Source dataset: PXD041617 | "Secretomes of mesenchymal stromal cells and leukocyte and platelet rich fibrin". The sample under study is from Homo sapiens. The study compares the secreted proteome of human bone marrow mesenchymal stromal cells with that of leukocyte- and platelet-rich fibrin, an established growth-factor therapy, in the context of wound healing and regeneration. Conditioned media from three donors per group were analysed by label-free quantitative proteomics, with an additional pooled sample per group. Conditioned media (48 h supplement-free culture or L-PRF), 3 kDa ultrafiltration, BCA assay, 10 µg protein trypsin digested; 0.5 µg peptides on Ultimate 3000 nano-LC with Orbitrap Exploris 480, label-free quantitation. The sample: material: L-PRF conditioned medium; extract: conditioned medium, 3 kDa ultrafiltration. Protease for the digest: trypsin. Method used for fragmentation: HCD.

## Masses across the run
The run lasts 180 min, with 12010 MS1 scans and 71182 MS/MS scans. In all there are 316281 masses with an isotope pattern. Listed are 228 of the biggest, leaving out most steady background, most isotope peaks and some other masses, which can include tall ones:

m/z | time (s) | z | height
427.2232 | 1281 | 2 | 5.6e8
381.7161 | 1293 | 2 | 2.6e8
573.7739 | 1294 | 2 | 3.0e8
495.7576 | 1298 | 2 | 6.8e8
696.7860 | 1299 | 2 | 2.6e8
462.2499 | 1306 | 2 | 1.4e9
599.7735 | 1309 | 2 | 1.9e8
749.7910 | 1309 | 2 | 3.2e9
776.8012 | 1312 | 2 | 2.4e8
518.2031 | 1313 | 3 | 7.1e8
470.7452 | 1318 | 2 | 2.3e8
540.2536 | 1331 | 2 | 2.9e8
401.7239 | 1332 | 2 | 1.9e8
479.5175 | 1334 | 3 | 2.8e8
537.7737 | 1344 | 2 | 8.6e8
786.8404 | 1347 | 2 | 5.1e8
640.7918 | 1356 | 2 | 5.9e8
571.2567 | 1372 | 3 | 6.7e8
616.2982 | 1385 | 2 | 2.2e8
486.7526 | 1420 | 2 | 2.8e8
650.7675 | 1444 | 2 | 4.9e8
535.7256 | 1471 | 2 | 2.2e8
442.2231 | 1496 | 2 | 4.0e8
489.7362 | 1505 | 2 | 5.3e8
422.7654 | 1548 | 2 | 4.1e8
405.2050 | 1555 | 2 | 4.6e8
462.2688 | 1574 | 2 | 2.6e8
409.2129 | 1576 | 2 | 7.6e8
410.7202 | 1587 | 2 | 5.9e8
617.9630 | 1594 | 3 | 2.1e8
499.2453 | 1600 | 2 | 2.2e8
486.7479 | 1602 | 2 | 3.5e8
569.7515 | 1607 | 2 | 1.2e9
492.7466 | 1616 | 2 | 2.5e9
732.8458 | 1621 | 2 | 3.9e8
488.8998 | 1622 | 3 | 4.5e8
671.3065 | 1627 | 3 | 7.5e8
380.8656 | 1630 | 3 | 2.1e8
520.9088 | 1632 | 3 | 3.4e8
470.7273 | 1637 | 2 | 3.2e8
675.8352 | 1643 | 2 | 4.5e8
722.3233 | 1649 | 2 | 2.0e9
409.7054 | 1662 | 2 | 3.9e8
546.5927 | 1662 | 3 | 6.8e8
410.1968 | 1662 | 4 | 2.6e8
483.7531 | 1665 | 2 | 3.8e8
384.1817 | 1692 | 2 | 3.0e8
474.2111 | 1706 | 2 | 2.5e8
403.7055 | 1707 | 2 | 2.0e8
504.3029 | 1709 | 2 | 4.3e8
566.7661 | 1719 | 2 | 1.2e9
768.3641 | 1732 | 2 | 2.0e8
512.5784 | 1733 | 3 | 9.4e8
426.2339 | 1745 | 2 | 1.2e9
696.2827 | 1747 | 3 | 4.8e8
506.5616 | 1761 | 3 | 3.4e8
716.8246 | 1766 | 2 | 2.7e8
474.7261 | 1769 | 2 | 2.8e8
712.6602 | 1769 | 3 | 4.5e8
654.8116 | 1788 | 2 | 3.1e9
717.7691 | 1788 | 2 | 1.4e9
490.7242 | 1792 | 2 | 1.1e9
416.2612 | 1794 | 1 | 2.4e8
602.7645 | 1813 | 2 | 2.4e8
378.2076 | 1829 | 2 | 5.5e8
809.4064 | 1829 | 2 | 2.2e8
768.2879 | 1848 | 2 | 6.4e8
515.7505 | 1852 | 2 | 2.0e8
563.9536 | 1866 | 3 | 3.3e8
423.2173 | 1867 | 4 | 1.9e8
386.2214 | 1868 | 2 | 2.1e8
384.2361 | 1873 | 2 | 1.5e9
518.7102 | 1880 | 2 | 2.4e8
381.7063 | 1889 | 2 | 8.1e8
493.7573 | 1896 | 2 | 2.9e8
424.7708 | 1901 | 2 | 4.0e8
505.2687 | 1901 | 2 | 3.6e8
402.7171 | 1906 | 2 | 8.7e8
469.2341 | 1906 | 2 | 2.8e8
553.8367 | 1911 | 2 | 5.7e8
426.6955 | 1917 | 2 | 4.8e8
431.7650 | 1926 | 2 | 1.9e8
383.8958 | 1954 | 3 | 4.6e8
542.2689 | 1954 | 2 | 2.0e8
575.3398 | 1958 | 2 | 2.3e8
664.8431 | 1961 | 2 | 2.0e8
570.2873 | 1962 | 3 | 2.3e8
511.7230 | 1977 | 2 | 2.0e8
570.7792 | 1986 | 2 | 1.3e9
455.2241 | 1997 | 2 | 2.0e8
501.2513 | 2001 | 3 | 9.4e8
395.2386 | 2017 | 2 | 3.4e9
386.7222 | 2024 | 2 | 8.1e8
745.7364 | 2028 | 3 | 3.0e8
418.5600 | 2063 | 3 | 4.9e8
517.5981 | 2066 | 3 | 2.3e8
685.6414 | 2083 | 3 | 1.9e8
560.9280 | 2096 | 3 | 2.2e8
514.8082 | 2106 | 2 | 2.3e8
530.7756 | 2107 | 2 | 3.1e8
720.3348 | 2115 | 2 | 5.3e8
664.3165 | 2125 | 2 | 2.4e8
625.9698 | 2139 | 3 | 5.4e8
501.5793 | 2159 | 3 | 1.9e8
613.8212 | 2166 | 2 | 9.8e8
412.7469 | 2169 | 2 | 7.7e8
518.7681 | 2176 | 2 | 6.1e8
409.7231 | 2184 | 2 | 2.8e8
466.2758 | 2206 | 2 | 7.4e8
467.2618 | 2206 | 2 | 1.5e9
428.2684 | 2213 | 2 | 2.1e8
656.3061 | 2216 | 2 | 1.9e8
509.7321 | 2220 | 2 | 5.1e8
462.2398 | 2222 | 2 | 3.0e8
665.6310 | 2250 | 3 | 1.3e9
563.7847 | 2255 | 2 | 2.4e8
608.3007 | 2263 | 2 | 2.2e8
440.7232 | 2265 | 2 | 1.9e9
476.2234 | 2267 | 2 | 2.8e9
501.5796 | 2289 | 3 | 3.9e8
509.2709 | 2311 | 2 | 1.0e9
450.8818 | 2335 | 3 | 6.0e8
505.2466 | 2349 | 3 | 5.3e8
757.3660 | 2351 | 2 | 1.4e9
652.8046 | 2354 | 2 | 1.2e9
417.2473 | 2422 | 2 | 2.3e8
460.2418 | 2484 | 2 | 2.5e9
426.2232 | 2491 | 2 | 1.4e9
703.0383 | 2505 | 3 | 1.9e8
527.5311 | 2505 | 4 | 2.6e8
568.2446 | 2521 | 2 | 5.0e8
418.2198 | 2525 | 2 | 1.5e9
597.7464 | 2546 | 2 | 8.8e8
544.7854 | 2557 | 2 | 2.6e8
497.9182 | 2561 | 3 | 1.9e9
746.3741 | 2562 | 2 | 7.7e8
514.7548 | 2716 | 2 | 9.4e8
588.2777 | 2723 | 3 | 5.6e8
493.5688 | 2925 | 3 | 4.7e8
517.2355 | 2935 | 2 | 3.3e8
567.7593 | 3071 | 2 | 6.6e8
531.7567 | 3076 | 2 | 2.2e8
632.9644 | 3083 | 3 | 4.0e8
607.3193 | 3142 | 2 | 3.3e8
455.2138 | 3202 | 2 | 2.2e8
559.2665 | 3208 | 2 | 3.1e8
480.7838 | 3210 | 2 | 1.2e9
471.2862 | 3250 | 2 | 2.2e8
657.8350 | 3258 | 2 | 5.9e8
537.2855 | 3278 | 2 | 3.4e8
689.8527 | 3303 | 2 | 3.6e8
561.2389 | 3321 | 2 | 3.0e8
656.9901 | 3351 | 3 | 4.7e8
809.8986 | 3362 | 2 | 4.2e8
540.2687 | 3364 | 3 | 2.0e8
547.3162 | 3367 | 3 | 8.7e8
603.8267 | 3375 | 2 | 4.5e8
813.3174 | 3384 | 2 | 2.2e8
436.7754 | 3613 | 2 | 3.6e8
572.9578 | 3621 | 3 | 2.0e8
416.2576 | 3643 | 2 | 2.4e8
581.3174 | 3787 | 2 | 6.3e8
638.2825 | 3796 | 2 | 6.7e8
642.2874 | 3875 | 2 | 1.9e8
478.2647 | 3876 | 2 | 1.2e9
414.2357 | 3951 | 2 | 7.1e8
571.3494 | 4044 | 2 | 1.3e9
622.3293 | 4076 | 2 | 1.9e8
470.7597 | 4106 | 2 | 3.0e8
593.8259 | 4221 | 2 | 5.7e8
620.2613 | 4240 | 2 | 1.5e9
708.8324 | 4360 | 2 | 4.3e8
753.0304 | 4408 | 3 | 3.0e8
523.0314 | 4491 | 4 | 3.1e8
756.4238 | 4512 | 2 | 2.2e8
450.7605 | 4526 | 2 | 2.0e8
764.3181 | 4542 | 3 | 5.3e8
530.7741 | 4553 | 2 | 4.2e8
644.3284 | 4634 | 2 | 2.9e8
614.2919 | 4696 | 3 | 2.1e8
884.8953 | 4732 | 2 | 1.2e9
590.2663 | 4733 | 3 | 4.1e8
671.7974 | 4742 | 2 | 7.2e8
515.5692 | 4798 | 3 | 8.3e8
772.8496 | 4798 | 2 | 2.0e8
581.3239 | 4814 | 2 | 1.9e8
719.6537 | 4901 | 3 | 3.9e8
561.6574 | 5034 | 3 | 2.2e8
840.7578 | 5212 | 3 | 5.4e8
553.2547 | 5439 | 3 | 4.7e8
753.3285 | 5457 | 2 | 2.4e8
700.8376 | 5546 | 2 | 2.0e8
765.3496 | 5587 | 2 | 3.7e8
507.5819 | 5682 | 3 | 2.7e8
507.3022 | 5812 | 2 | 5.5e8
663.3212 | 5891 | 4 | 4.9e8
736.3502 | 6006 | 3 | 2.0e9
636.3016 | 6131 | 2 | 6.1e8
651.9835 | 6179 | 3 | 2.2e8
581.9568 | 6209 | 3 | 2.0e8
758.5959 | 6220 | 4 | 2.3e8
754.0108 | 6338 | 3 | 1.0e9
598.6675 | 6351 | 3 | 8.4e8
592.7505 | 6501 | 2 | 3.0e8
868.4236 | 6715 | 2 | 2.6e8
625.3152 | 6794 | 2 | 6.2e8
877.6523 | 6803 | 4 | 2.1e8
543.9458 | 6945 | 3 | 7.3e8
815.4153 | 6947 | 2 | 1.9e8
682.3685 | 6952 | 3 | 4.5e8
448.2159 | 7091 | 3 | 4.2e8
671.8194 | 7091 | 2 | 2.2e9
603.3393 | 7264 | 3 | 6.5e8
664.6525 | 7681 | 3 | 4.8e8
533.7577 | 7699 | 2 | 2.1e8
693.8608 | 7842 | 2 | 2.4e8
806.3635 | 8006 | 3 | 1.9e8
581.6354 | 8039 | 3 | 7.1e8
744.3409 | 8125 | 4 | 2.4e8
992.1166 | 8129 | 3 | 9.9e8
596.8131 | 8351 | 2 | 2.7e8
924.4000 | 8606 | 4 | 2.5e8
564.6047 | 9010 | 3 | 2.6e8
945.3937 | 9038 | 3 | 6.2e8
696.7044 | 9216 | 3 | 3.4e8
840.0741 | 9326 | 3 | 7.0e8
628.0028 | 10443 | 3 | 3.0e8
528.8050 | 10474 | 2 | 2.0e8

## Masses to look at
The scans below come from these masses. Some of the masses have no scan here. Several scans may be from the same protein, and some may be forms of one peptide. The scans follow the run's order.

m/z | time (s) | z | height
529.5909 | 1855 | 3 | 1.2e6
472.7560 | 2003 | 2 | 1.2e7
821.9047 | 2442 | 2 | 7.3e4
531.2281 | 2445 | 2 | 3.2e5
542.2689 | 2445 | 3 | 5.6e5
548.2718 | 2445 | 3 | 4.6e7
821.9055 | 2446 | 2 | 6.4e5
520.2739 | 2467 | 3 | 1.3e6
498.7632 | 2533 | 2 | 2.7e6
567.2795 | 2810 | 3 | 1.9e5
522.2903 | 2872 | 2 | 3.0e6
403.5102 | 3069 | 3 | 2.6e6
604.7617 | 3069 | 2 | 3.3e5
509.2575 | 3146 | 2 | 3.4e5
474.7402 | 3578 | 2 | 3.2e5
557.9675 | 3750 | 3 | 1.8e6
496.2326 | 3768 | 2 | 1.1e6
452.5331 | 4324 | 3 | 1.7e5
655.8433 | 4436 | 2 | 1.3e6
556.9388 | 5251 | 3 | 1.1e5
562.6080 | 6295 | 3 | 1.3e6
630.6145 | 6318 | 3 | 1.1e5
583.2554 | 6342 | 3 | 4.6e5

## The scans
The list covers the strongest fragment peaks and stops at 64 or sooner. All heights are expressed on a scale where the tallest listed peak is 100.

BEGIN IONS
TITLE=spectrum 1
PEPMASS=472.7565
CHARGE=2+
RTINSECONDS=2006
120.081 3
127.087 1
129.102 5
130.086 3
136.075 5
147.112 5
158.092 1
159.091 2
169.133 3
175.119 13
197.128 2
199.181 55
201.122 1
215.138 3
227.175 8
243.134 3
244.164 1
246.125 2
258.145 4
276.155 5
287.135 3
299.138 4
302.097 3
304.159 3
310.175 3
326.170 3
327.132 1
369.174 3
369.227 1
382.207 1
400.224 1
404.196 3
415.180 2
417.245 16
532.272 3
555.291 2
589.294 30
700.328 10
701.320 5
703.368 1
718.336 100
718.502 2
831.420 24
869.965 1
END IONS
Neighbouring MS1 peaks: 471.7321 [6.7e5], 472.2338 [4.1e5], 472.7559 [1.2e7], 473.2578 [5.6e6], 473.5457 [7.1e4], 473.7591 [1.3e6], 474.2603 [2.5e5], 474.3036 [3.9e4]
Proposed sequence: IIEGDLER [0.99]
Source protein: Isoform 2 of Tropomyosin alpha-3 chain (TPM3, P06753-2) (or a close relative)
Fragment annotation: 158.092: y1-NH3, 175.119: y1, 199.181: a2, 215.138: int IE-CO, 227.175: b2, 243.134: int IE, 287.135: y2-NH3, 302.097: int EGD, 304.159: y2, 415.180: int IEGD, 417.245: y3, 532.272: y4, 589.294: y5, 700.328: y6-H2O, 718.336: y6, 831.420: y7

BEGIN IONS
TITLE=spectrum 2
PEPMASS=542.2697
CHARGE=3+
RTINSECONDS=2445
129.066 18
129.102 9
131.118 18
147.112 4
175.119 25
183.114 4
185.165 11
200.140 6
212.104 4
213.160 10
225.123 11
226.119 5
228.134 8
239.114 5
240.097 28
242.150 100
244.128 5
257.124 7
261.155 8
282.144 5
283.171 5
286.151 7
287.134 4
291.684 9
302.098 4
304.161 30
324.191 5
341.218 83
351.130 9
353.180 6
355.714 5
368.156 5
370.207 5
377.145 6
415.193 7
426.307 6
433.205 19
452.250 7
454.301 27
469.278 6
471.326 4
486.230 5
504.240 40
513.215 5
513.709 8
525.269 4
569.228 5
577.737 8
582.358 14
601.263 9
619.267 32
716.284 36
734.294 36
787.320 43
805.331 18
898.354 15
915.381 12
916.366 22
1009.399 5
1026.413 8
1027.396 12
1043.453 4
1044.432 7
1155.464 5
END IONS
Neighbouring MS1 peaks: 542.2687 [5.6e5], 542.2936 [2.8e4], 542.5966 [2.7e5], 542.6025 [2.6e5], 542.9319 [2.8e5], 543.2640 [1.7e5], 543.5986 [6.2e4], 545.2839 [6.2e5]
Proposed sequence: unidentified

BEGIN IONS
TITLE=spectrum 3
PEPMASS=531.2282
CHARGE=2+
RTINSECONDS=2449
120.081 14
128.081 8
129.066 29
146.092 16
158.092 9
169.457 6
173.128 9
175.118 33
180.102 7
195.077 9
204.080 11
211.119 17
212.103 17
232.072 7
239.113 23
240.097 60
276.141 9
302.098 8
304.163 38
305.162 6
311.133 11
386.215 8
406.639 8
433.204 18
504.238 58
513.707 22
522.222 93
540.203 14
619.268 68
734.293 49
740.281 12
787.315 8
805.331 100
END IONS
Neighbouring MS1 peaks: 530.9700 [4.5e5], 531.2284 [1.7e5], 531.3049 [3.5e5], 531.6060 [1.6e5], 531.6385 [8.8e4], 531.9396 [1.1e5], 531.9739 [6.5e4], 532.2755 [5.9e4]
Proposed sequence: QQADDAEER [0.99]
Source protein: Isoform 2 of Tropomyosin alpha-3 chain (TPM3, P06753-2) (or a close relative)
Fragment annotation: 158.092: y1-NH3, 175.118: y1, 239.113: b2-H2O, 240.097: b2-NH3, 302.098: int ADD, 304.163: y2, 311.133: b3-NH3, 433.204: y3, 504.238: y4, 522.222: precursor-H2O^2, 540.203: b5-H2O, 619.268: y5, 734.293: y6, 740.281: b7-H2O, 787.315: y7-H2O, 805.331: y7

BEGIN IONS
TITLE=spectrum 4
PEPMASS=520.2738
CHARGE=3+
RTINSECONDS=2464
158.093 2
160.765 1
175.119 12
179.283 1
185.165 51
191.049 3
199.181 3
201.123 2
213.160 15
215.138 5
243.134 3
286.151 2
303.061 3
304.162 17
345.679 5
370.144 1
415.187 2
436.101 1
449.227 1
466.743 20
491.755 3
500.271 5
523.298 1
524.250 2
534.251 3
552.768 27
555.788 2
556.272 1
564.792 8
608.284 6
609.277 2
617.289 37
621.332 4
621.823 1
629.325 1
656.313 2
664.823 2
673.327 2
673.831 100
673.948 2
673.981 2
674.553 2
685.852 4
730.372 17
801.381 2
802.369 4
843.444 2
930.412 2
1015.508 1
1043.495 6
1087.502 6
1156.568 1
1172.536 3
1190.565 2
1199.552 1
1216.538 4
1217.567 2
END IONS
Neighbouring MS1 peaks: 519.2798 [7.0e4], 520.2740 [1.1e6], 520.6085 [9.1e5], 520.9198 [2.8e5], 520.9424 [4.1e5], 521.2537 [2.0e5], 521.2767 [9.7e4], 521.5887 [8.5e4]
Proposed sequence: VIIEGDLERTEER [0.99]
Source protein: Isoform 2 of Tropomyosin alpha-3 chain (TPM3, P06753-2) (or a close relative)
Fragment annotation: 158.093: y1-NH3, 175.119: y1, 185.165: a2, 213.160: b2, 215.138: int IE-CO, 243.134: int IE, 286.151: y2-H2O, 304.162: y2, 345.679: y5^2, 466.743: y7^2, 534.251: y4, 552.768: y9^2, 608.284: y10-H2O^2, 617.289: y10^2, 664.823: y11-H2O^2, 673.327: y5-NH3, 673.831: y11^2, 730.372: y12^2, 801.381: y6-H2O, 802.369: y6-NH3, 1087.502: y9-NH3, 1216.538: y10-NH3

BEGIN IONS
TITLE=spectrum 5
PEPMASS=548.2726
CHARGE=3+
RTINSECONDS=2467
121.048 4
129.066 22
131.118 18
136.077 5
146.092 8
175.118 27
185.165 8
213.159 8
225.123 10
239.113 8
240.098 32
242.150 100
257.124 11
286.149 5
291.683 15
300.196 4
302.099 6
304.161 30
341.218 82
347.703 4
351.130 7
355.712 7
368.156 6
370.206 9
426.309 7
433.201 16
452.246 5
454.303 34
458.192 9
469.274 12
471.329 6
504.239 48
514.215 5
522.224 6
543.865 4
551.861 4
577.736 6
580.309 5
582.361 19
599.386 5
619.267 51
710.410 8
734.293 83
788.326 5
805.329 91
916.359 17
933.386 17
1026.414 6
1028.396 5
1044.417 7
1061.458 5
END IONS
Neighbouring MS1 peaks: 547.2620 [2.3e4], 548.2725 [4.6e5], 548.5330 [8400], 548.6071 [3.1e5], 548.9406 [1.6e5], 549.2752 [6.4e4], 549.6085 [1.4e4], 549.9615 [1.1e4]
Against scan 3, this peptide measures about 581.35 Da heavier. The two peak together, so the shorter may have broken off the longer in the ion source. Recurring here: that scan's y1, y2, y3, y4, y5, y6 and y7.
Proposed sequence: IQVLQQQADDAEER [0.99]
Source protein: Isoform 2 of Tropomyosin alpha-3 chain (TPM3, P06753-2) (or a close relative)
Fragment annotation: 175.118: y1, 185.165: int VL-CO, 213.159: int VL, 225.123: b2-NH3, 242.150: b2, 257.124: int QQ, 286.149: y2-H2O, 302.099: int ADD, 304.161: y2, 341.218: b3, 370.206: int LQQ, 426.309: a4, 433.201: y3, 454.303: b4, 458.192: y8-H2O^2, 469.274: int QVLQ, 504.239: y4, 522.224: y9-H2O^2, 582.361: b5, 619.267: y5, 710.410: b6, 734.293: y6, 805.329: y7, 916.359: y8-NH3, 933.386: y8, 1044.417: y9-NH3, 1061.458: y9

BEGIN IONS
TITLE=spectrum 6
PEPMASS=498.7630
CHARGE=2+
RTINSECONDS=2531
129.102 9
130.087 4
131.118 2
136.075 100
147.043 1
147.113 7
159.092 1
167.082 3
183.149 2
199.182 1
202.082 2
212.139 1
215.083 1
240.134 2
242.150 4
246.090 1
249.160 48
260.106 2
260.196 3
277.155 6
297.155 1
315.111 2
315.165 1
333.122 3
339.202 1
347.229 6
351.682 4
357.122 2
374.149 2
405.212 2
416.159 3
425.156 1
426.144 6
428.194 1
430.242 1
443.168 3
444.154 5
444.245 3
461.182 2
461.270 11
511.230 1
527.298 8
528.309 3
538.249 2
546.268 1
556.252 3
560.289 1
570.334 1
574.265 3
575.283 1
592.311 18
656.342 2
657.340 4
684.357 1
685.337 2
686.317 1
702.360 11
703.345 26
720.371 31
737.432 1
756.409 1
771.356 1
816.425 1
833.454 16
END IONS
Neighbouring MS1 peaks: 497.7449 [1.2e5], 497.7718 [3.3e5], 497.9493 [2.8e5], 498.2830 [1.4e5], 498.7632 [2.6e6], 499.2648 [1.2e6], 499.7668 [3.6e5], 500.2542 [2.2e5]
Proposed sequence: YLQMNSLK [0.99]
Source protein: Immunoglobulin heavy variable 3-72 (IGHV3-72, A0A0B4J1Y9) (or a close relative)
Fragment annotation: 129.102: y1-H2O, 130.087: y1-NH3, 136.075: immonium Y, 147.113: y1, 202.082: int NS, 242.150: int LQ, 246.090: int MN, 249.160: a2, 260.106: int QM, 260.196: y2, 277.155: b2, 297.155: int NSL-H2O, 315.111: int MNS-H2O, 315.165: int NSL, 333.122: int MNS, 347.229: y3, 351.682: y6-H2O^2, 374.149: int QMN, 405.212: b3, 444.245: y4-NH3, 461.182: int QMNS, 461.270: y4, 575.283: y5-NH3, 592.311: y5, 702.360: y6-H2O, 703.345: y6-NH3, 720.371: y6, 816.425: y7-NH3, 833.454: y7

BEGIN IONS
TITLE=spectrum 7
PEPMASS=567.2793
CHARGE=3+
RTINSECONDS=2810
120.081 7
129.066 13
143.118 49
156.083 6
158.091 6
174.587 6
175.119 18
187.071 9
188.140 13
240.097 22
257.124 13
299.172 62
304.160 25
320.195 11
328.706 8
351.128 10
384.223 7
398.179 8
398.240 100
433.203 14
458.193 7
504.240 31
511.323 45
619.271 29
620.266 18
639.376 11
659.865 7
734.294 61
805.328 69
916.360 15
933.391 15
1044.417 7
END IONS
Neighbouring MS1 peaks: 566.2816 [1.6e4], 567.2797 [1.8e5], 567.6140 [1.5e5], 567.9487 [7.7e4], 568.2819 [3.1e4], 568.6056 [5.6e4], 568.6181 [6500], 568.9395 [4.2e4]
Relative to scan 5, the neutral mass is about 57.02 Da heavier. Recurring here: that scan's y1, y2, y3, y4, y5, y6, y7 and y8. Shifted by that mass: that scan's b2 to 299.172, b3 to 398.240, b4 to 511.323, b5 to 639.376.
Proposed sequence: [Carbamidomethyl]-IQVLQQQADDAEER [0.75]
Source protein: Isoform 2 of Tropomyosin alpha-3 chain (TPM3, P06753-2) (or a close relative), if the peptide is right
Fragment annotation: 143.118: a1, 158.091: y1-NH3, 175.119: y1, 187.071: int AD, 257.124: int QQ, 299.172: b2, 304.160: y2, 398.240: b3, 433.203: y3, 458.193: y8-H2O^2, 504.240: y4, 511.323: b4, 619.271: y5, 639.376: b5, 734.294: y6, 805.328: y7, 916.360: y8-NH3, 933.391: y8, 1044.417: y9-NH3

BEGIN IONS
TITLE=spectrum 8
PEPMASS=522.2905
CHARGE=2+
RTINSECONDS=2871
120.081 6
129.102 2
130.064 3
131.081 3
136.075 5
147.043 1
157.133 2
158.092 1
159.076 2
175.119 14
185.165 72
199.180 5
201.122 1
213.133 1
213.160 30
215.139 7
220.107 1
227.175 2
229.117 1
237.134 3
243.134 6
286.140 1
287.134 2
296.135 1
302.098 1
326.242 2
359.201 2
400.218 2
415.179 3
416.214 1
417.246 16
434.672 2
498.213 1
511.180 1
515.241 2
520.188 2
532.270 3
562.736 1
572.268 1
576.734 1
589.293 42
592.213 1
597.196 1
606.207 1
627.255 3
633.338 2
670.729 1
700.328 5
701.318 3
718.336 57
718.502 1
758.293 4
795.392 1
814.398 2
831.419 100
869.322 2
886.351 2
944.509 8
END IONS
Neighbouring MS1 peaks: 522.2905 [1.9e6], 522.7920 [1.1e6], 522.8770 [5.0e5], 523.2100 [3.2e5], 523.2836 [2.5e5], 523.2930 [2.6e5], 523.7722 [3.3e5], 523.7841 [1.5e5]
Against scan 1, this peptide measures about 99.07 Da heavier. Shared peaks include scan 1's y1, y3, y4, y5, y6 and y7. Shifted by that mass: scan 1's b2 to 326.242 (b3 here).
Proposed sequence: VIIEGDLER [0.99]
Source protein: Isoform 2 of Tropomyosin alpha-3 chain (TPM3, P06753-2) (or a close relative)
Fragment annotation: 158.092: y1-NH3, 175.119: y1, 185.165: a2, 199.180: int II-CO, 201.122: int DL-CO, 213.160: b2, 215.139: int IE-CO, 227.175: int II, 229.117: int DL, 243.134: int IE, 286.140: int GDL, 287.134: y2-NH3, 302.098: int EGD, 326.242: b3, 400.218: y3-NH3, 415.179: int IEGD, 416.214: y7^2, 417.246: y3, 515.241: y4-NH3, 532.270: y4, 572.268: y5-NH3, 589.293: y5, 700.328: y6-H2O, 718.336: y6, 814.398: y7-NH3, 831.419: y7, 944.509: y8

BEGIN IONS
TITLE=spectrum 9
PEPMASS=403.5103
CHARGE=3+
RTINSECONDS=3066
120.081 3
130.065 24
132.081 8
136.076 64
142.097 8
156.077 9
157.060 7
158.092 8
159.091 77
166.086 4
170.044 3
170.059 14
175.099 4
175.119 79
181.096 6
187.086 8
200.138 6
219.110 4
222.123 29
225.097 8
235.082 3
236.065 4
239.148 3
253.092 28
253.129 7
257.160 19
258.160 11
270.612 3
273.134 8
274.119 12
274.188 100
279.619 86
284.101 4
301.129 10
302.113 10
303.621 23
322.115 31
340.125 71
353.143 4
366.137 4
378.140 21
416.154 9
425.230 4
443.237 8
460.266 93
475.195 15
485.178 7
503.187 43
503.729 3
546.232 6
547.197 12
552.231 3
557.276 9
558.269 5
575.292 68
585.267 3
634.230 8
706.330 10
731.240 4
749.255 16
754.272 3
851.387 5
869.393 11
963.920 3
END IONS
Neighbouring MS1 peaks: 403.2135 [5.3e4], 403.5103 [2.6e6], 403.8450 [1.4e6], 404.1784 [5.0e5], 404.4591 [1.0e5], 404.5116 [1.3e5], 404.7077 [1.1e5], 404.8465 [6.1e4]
Proposed sequence: SDHYMDWVR [0.99]
Source protein: Immunoglobulin heavy variable 3-72 (IGHV3-72, A0A0B4J1Y9)
Fragment annotation: 136.076: immonium Y, 158.092: y1-NH3, 159.091: immonium W, 175.119: y1, 222.123: y3-NH3^2, 225.097: int DH-CO, 253.092: int DH, 257.160: y2-NH3, 273.134: int HY-CO, 274.119: int DW-CO, 274.188: y2, 301.129: int HY, 302.113: int DW, 322.115: b3-H2O, 340.125: b3, 416.154: int DHY, 443.237: y3-NH3, 460.266: y3, 475.195: a4, 485.178: b4-H2O, 503.187: b4, 503.729: y7^2, 547.197: int DHYM, 552.231: y8-H2O^2, 557.276: y4-H2O, 558.269: y4-NH3, 575.292: y4, 634.230: b5, 706.330: y5, 731.240: b6-H2O, 749.255: b6, 851.387: y6-H2O, 869.393: y6

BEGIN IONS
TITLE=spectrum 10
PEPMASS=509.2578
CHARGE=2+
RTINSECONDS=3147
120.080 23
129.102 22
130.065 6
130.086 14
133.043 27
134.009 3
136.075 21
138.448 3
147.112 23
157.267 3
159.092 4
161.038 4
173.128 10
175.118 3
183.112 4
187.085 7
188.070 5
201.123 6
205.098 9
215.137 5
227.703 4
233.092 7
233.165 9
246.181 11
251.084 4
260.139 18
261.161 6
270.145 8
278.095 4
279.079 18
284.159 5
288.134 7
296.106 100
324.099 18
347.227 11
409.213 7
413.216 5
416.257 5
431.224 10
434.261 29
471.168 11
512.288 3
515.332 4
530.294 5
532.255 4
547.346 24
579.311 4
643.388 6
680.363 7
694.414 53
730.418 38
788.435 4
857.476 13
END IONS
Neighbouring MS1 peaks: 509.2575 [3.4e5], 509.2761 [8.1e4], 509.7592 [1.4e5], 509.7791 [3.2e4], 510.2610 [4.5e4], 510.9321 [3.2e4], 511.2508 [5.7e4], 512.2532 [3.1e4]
Proposed sequence: C[Carbamidomethyl]YFISTVK [0.99]
Source protein: Early activation antigen CD69 (CD69, Q07108)
Fragment annotation: 120.080: immonium F, 129.102: y1-H2O, 130.086: y1-NH3, 133.043: a1, 136.075: immonium Y, 147.112: y1, 173.128: int IS-CO, 183.112: int IS-H2O, 201.123: int IS, 233.165: int FI-CO, 246.181: y2, 261.161: int FI, 296.106: a2, 324.099: b2, 347.227: y3, 416.257: y4-H2O, 434.261: y4, 471.168: b3, 547.346: y5, 694.414: y6, 857.476: y7

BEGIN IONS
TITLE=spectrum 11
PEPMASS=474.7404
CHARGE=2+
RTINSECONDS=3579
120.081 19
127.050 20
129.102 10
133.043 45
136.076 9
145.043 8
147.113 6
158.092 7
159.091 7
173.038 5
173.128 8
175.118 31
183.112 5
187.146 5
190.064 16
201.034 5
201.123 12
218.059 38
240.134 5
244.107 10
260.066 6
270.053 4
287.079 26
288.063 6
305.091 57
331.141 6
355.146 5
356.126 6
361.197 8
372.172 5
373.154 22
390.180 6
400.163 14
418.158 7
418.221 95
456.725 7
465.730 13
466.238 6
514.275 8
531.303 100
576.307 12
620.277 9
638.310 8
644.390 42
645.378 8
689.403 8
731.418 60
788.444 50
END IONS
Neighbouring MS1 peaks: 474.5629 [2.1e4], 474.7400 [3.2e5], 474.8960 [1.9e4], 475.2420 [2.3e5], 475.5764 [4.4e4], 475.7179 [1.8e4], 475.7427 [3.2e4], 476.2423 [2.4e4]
Proposed sequence: C[Carbamidomethyl]GSLIGWR [0.99]
Source protein: Integrin beta-1 (ITGB1, P05556)
Fragment annotation: 133.043: a1, 158.092: y1-NH3, 159.091: immonium W, 173.128: int SL-CO, 175.118: y1, 183.112: int SL-H2O, 190.064: a2, 201.123: int SL, 218.059: b2, 244.107: int GW, 287.079: b3-H2O, 305.091: b3, 361.197: y2, 400.163: b4-H2O, 418.221: y3, 465.730: precursor-H2O^2, 514.275: y4-NH3, 531.303: y4, 644.390: y5, 731.418: y6, 788.444: y7

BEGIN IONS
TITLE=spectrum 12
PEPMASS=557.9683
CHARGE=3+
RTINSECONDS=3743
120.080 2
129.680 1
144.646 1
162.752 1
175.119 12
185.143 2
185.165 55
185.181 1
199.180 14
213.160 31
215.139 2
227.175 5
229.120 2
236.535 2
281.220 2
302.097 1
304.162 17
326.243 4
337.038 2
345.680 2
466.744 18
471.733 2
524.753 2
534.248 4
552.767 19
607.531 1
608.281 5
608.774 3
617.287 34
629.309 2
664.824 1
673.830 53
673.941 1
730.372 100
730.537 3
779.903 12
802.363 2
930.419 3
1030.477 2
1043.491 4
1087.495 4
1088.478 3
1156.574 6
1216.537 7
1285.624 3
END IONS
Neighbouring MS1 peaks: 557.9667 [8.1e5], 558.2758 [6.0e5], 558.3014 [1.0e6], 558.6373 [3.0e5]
Compared with scan 4, this peptide measures about 113.08 Da heavier. Recurring here: scan 4's y2, y4, y5^2, y7^2, y9^2, y10^2, y11^2 and y12^2. Shifted by that mass: scan 4's b2 to 326.243 (b3 here).
Proposed sequence: LVIIEGDLERTEER [0.99]
Source protein: Isoform 2 of Tropomyosin alpha-3 chain (TPM3, P06753-2) (or a close relative)
Fragment annotation: 175.119: y1, 185.165: a2, 199.180: int II-CO, 213.160: b2, 227.175: int II, 229.120: int DL, 302.097: int EGD, 304.162: y2, 326.243: b3, 345.680: y5^2, 466.744: y7^2, 534.248: y4, 552.767: y9^2, 608.281: y10-H2O^2, 608.774: y10-NH3^2, 617.287: y10^2, 664.824: y11-H2O^2, 673.830: y11^2, 730.372: y12^2, 779.903: y13^2, 802.363: y6-NH3, 1030.477: y8-NH3, 1087.495: y9-NH3, 1216.537: y10-NH3

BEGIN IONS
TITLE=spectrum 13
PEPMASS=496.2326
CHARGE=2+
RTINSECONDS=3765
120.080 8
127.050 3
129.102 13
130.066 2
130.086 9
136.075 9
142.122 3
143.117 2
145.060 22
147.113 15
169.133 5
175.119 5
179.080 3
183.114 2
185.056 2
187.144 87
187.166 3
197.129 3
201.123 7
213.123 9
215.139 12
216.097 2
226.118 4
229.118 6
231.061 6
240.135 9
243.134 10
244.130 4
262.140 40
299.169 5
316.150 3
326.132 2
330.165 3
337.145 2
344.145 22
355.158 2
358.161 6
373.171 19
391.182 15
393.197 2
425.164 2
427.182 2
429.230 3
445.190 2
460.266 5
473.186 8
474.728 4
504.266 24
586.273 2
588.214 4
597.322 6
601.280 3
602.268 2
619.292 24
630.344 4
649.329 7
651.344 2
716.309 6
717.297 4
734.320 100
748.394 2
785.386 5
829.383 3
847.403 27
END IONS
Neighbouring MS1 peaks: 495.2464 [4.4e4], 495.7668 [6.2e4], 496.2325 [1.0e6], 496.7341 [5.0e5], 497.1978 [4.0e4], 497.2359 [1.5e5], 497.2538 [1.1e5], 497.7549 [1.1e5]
Proposed sequence: [Carbamyl]-TIDDLEDK [0.90]
Source protein: Isoform 2 of Tropomyosin alpha-3 chain (TPM3, P06753-2)
Fragment annotation: 129.102: y1-H2O, 130.086: y1-NH3, 145.060: b1, 147.113: y1, 201.123: int ID-CO, 215.139: int LE-CO, 229.118: int ID, 231.061: int DD, 240.135: b2-H2O, 243.134: int LE, 244.130: y2-H2O, 262.140: y2, 344.145: int IDD, 355.158: b3-H2O, 358.161: int DLE, 373.171: b3, 391.182: y3, 473.186: int DDLE, 504.266: y4, 601.280: b5, 602.268: y5-NH3, 619.292: y5, 716.309: y6-H2O, 717.297: y6-NH3, 734.320: y6, 847.403: y7

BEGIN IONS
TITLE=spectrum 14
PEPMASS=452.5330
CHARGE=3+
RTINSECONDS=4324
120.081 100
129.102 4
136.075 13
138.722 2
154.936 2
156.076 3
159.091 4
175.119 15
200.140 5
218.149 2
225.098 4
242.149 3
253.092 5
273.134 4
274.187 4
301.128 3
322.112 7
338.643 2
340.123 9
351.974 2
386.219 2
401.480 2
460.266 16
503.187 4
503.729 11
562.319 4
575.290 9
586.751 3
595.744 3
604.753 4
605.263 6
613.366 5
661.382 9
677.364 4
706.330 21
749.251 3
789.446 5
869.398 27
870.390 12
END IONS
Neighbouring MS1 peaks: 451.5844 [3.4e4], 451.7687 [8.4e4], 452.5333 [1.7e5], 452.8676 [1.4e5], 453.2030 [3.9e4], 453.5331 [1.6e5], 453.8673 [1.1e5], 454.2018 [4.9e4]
Against scan 9, this peptide measures about 147.07 Da heavier. Shared peaks include that scan's y1, y2, y3, y4, y5, y6 and y7^2.
Proposed sequence: FSDHYMDWVR [0.99]
Source protein: Immunoglobulin heavy variable 3-72 (IGHV3-72, A0A0B4J1Y9)
Fragment annotation: 120.081: immonium F, 136.075: immonium Y, 159.091: immonium W, 175.119: y1, 225.098: int DH-CO, 253.092: int DH, 273.134: int HY-CO, 274.187: y2, 301.128: int HY, 322.112: int SDH-H2O, 340.123: int SDH, 460.266: y3, 503.187: int SDHY, 503.729: y7^2, 575.290: y4, 595.744: y9-H2O^2, 604.753: y9^2, 706.330: y5, 869.398: y6

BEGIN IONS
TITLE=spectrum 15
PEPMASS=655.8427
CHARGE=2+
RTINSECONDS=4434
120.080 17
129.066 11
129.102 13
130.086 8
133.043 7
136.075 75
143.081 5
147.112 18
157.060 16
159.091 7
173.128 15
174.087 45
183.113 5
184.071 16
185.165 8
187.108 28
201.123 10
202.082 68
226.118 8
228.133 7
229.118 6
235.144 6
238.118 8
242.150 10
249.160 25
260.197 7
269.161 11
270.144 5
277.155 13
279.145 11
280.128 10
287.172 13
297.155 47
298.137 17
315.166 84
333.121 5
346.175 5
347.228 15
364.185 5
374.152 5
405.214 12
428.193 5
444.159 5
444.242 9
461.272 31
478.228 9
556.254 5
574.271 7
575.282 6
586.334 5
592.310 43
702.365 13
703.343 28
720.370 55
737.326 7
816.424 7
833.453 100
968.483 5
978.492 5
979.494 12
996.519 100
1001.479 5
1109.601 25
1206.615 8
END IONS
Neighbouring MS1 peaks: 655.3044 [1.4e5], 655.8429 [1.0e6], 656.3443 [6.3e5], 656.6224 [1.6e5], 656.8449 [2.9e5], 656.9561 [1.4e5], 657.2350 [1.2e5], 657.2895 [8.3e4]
Relative to scan 6, this peptide measures about 314.16 Da heavier. Shared peaks include scan 6's y1, y2, y3, y4, y5, y6 and y7.
Proposed sequence: NSLYLQMNSLK [0.99]
Source protein: Immunoglobulin heavy variable 3-72 (IGHV3-72, A0A0B4J1Y9)
Fragment annotation: 129.102: y1-H2O, 130.086: y1-NH3, 136.075: immonium Y, 147.112: y1, 173.128: int SL-CO, 174.087: a2, 183.113: int SL-H2O, 184.071: b2-H2O, 201.123: int SL, 202.082: b2, 242.150: int LQ, 249.160: int LY-CO, 260.197: y2, 277.155: int LY, 287.172: a3, 297.155: b3-H2O, 298.137: b3-NH3, 315.166: b3, 333.121: int MNS, 346.175: int SLY-H2O, 347.228: y3, 364.185: int SLY, 405.214: int YLQ, 444.242: y4-NH3, 461.272: y4, 478.228: b4, 575.282: y5-NH3, 592.310: y5, 702.365: y6-H2O, 703.343: y6-NH3, 720.370: y6, 816.424: y7-NH3, 833.453: y7, 979.494: y8-NH3, 996.519: y8, 1109.601: y9

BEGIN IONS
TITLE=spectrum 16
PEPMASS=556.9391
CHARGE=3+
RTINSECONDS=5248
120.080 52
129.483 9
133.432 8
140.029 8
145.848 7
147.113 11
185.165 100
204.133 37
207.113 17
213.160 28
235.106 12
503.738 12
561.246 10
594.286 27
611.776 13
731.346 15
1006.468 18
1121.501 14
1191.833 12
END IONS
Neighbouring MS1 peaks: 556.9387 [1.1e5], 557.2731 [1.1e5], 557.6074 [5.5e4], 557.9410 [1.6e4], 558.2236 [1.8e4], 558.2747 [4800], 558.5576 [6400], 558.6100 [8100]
Proposed sequence: LVFSTDAGFHFAGDGK [0.99]
Source protein: Integrin beta-1 (ITGB1, P05556)
Fragment annotation: 120.080: immonium F, 147.113: y1, 185.165: a2, 204.133: y2, 207.113: int FS-CO, 213.160: b2, 235.106: int FS, 503.738: y10^2, 561.246: y11^2, 594.286: y6, 611.776: y12^2, 731.346: y7, 1006.468: y10, 1121.501: y11

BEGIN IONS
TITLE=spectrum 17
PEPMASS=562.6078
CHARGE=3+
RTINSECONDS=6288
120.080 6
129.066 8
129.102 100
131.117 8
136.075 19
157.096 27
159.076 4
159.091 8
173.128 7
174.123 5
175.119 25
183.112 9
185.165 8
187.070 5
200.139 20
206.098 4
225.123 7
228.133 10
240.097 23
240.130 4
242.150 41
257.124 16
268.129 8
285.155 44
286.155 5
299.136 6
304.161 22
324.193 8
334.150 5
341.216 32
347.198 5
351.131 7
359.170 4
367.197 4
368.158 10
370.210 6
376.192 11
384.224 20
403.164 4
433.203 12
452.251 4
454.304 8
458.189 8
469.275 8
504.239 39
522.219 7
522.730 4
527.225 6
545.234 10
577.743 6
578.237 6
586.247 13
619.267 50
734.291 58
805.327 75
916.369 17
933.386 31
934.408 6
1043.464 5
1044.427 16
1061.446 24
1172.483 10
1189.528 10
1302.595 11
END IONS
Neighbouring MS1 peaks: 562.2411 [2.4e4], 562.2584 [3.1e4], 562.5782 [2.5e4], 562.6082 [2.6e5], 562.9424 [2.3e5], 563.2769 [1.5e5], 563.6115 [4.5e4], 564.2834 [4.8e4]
Relative to scan 5, this peptide measures about 43.01 Da heavier. Recurring here: scan 5's y2, y3, y4, y5, y6, y7, y8 and y9. Moved by the same mass: that scan's b2 to 285.155, b3 to 384.224.
Proposed sequence: [Carbamyl]-IQVLQQQADDAEER [0.80]
Source protein: Isoform 2 of Tropomyosin alpha-3 chain (TPM3, P06753-2) (or a close relative), if the peptide is right
Fragment annotation: 129.102: a1, 157.096: b1, 159.076: int AD-CO, 175.119: y1, 187.070: int AD, 200.139: int QV-CO, 228.133: int QV, 242.150: int LQ, 257.124: int QQ, 268.129: b2-NH3, 285.155: b2, 286.155: y2-H2O, 304.161: y2, 341.216: int QVL, 367.197: b3-NH3, 370.210: int LQQ, 384.224: b3, 403.164: y7^2, 433.203: y3, 458.189: y8-H2O^2, 469.275: int QVLQ, 504.239: y4, 522.219: y9-H2O^2, 586.247: y10-H2O^2, 619.267: y5, 734.291: y6, 805.327: y7, 916.369: y8-NH3, 933.386: y8, 1044.427: y9-NH3, 1061.446: y9, 1172.483: y10-NH3, 1302.595: y11

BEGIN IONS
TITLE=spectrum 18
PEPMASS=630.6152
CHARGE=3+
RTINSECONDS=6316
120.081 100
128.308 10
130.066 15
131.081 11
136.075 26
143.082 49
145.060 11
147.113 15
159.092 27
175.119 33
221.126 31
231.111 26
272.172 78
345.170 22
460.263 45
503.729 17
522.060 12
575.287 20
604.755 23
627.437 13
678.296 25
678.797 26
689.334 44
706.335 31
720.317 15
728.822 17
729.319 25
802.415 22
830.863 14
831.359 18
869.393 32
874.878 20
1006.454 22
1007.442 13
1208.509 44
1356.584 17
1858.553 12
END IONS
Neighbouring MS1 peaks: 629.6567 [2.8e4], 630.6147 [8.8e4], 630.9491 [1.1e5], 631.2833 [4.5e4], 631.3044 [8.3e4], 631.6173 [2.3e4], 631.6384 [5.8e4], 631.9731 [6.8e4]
Compared with scan 14, the neutral mass is about 534.25 Da heavier. Shared peaks include scan 14's y1, y3, y4, y5, y6, y7^2 and y9^2.
Proposed sequence: AASGFTFSDHYMDWVR [0.99]
Source protein: Immunoglobulin heavy variable 3-72 (IGHV3-72, A0A0B4J1Y9)
Fragment annotation: 120.081: immonium F, 136.075: immonium Y, 143.082: b2, 145.060: int SG, 159.092: immonium W, 175.119: y1, 460.263: y3, 503.729: y7^2, 575.287: y4, 604.755: y9^2, 678.296: y10^2, 678.797: y10^2 13C, 706.335: y5, 720.317: y11-NH3^2, 728.822: y11^2, 729.319: y11^2 13C, 830.863: y13^2, 831.359: y13^2 13C, 869.393: y6, 1006.454: y7, 1208.509: y9

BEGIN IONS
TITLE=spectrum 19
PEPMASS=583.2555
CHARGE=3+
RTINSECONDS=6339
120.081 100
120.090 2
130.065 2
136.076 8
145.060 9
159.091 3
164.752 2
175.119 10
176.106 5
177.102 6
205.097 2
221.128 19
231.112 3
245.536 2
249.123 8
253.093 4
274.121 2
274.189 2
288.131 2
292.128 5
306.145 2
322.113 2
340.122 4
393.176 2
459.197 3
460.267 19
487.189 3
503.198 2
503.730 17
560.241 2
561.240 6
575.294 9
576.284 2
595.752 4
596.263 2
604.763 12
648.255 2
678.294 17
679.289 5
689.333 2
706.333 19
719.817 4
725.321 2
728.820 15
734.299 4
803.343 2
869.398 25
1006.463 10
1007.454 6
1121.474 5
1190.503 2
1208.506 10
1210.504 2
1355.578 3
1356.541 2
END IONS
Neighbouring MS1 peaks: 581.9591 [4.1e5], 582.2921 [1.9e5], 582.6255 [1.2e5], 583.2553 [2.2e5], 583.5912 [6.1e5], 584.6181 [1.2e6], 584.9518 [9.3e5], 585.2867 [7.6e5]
Relative to scan 18, this peptide measures about 142.08 Da lighter. Recurring here: scan 18's y5, y6, y7, y7^2, y9, y9^2, y10^2 and y11^2.
Proposed sequence: SGFTFSDHYMDWVR [0.99]
Source protein: Immunoglobulin heavy variable 3-72 (IGHV3-72, A0A0B4J1Y9)
Fragment annotation: 120.081: immonium F, 136.076: immonium Y, 145.060: b2, 159.091: immonium W, 175.119: y1, 177.102: int GF-CO, 205.097: int GF, 221.128: int FT-CO, 231.112: int FT-H2O, 249.123: int FT, 253.093: int DH, 274.121: b3-H2O, 274.189: y2, 288.131: int GFT-H2O, 292.128: b3, 306.145: int GFT, 322.113: int SDH-H2O, 340.122: int SDH, 393.176: b4, 460.267: y3, 503.730: y7^2, 561.240: y8^2, 575.294: y4, 595.752: y9-H2O^2, 604.763: y9^2, 678.294: y10^2, 706.333: y5, 719.817: y11-H2O^2, 728.820: y11^2, 869.398: y6, 1006.463: y7, 1121.474: y8, 1190.503: y9-H2O, 1208.506: y9, 1355.578: y10

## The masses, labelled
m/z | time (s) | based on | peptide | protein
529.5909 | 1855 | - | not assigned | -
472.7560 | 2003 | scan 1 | IIEGDLER | TPM3 (or a close relative)
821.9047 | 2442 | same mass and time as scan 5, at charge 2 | IQVLQQQADDAEER | TPM3 (or a close relative)
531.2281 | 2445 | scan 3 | QQADDAEER | TPM3 (or a close relative)
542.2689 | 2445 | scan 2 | not assigned | -
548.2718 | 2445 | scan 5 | IQVLQQQADDAEER | TPM3 (or a close relative)
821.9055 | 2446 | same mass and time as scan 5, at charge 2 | IQVLQQQADDAEER | TPM3 (or a close relative)
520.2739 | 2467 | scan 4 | VIIEGDLERTEER | TPM3 (or a close relative)
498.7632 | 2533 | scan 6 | YLQMNSLK | IGHV3-72 (or a close relative)
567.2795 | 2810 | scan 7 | [Carbamidomethyl]-IQVLQQQADDAEER (uncertain) | TPM3 (or a close relative), if the peptide is right
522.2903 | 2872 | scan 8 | VIIEGDLER | TPM3 (or a close relative)
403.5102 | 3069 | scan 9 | SDHYMDWVR | IGHV3-72
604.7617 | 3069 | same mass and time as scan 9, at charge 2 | SDHYMDWVR | IGHV3-72
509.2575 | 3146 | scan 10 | C[Carbamidomethyl]YFISTVK | CD69
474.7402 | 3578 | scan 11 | C[Carbamidomethyl]GSLIGWR | ITGB1
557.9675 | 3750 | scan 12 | LVIIEGDLERTEER | TPM3 (or a close relative)
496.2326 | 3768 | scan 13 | [Carbamyl]-TIDDLEDK | TPM3
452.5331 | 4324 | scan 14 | FSDHYMDWVR | IGHV3-72
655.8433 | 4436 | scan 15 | NSLYLQMNSLK | IGHV3-72
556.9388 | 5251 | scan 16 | LVFSTDAGFHFAGDGK | ITGB1
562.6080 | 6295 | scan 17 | [Carbamyl]-IQVLQQQADDAEER (uncertain) | TPM3 (or a close relative), if the peptide is right
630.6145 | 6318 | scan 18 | AASGFTFSDHYMDWVR | IGHV3-72
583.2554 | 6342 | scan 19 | SGFTFSDHYMDWVR | IGHV3-72

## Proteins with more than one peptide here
- Scans 1, 3, 4, 5, 8, 12 and 13: 7 peptides of Isoform 2 of Tropomyosin alpha-3 chain (TPM3, P06753-2). These scans cover residues 14-27, 133-146 and 216-223 of its 248 residues. 6 of the peptides could also come from a close relative. Scans 7 and 17 may belong here too.
- Scans 6, 9, 14, 15, 18 and 19: 6 peptides of Immunoglobulin heavy variable 3-72 (IGHV3-72, A0A0B4J1Y9). These scans cover residues 42-57 and 98-108 of its 119 residues. 1 of the peptides could also come from a close relative.
- Scans 11 and 16: 2 peptides of Integrin beta-1 (ITGB1, P05556). These scans cover residues 261-268 and 274-289 of its 798 residues.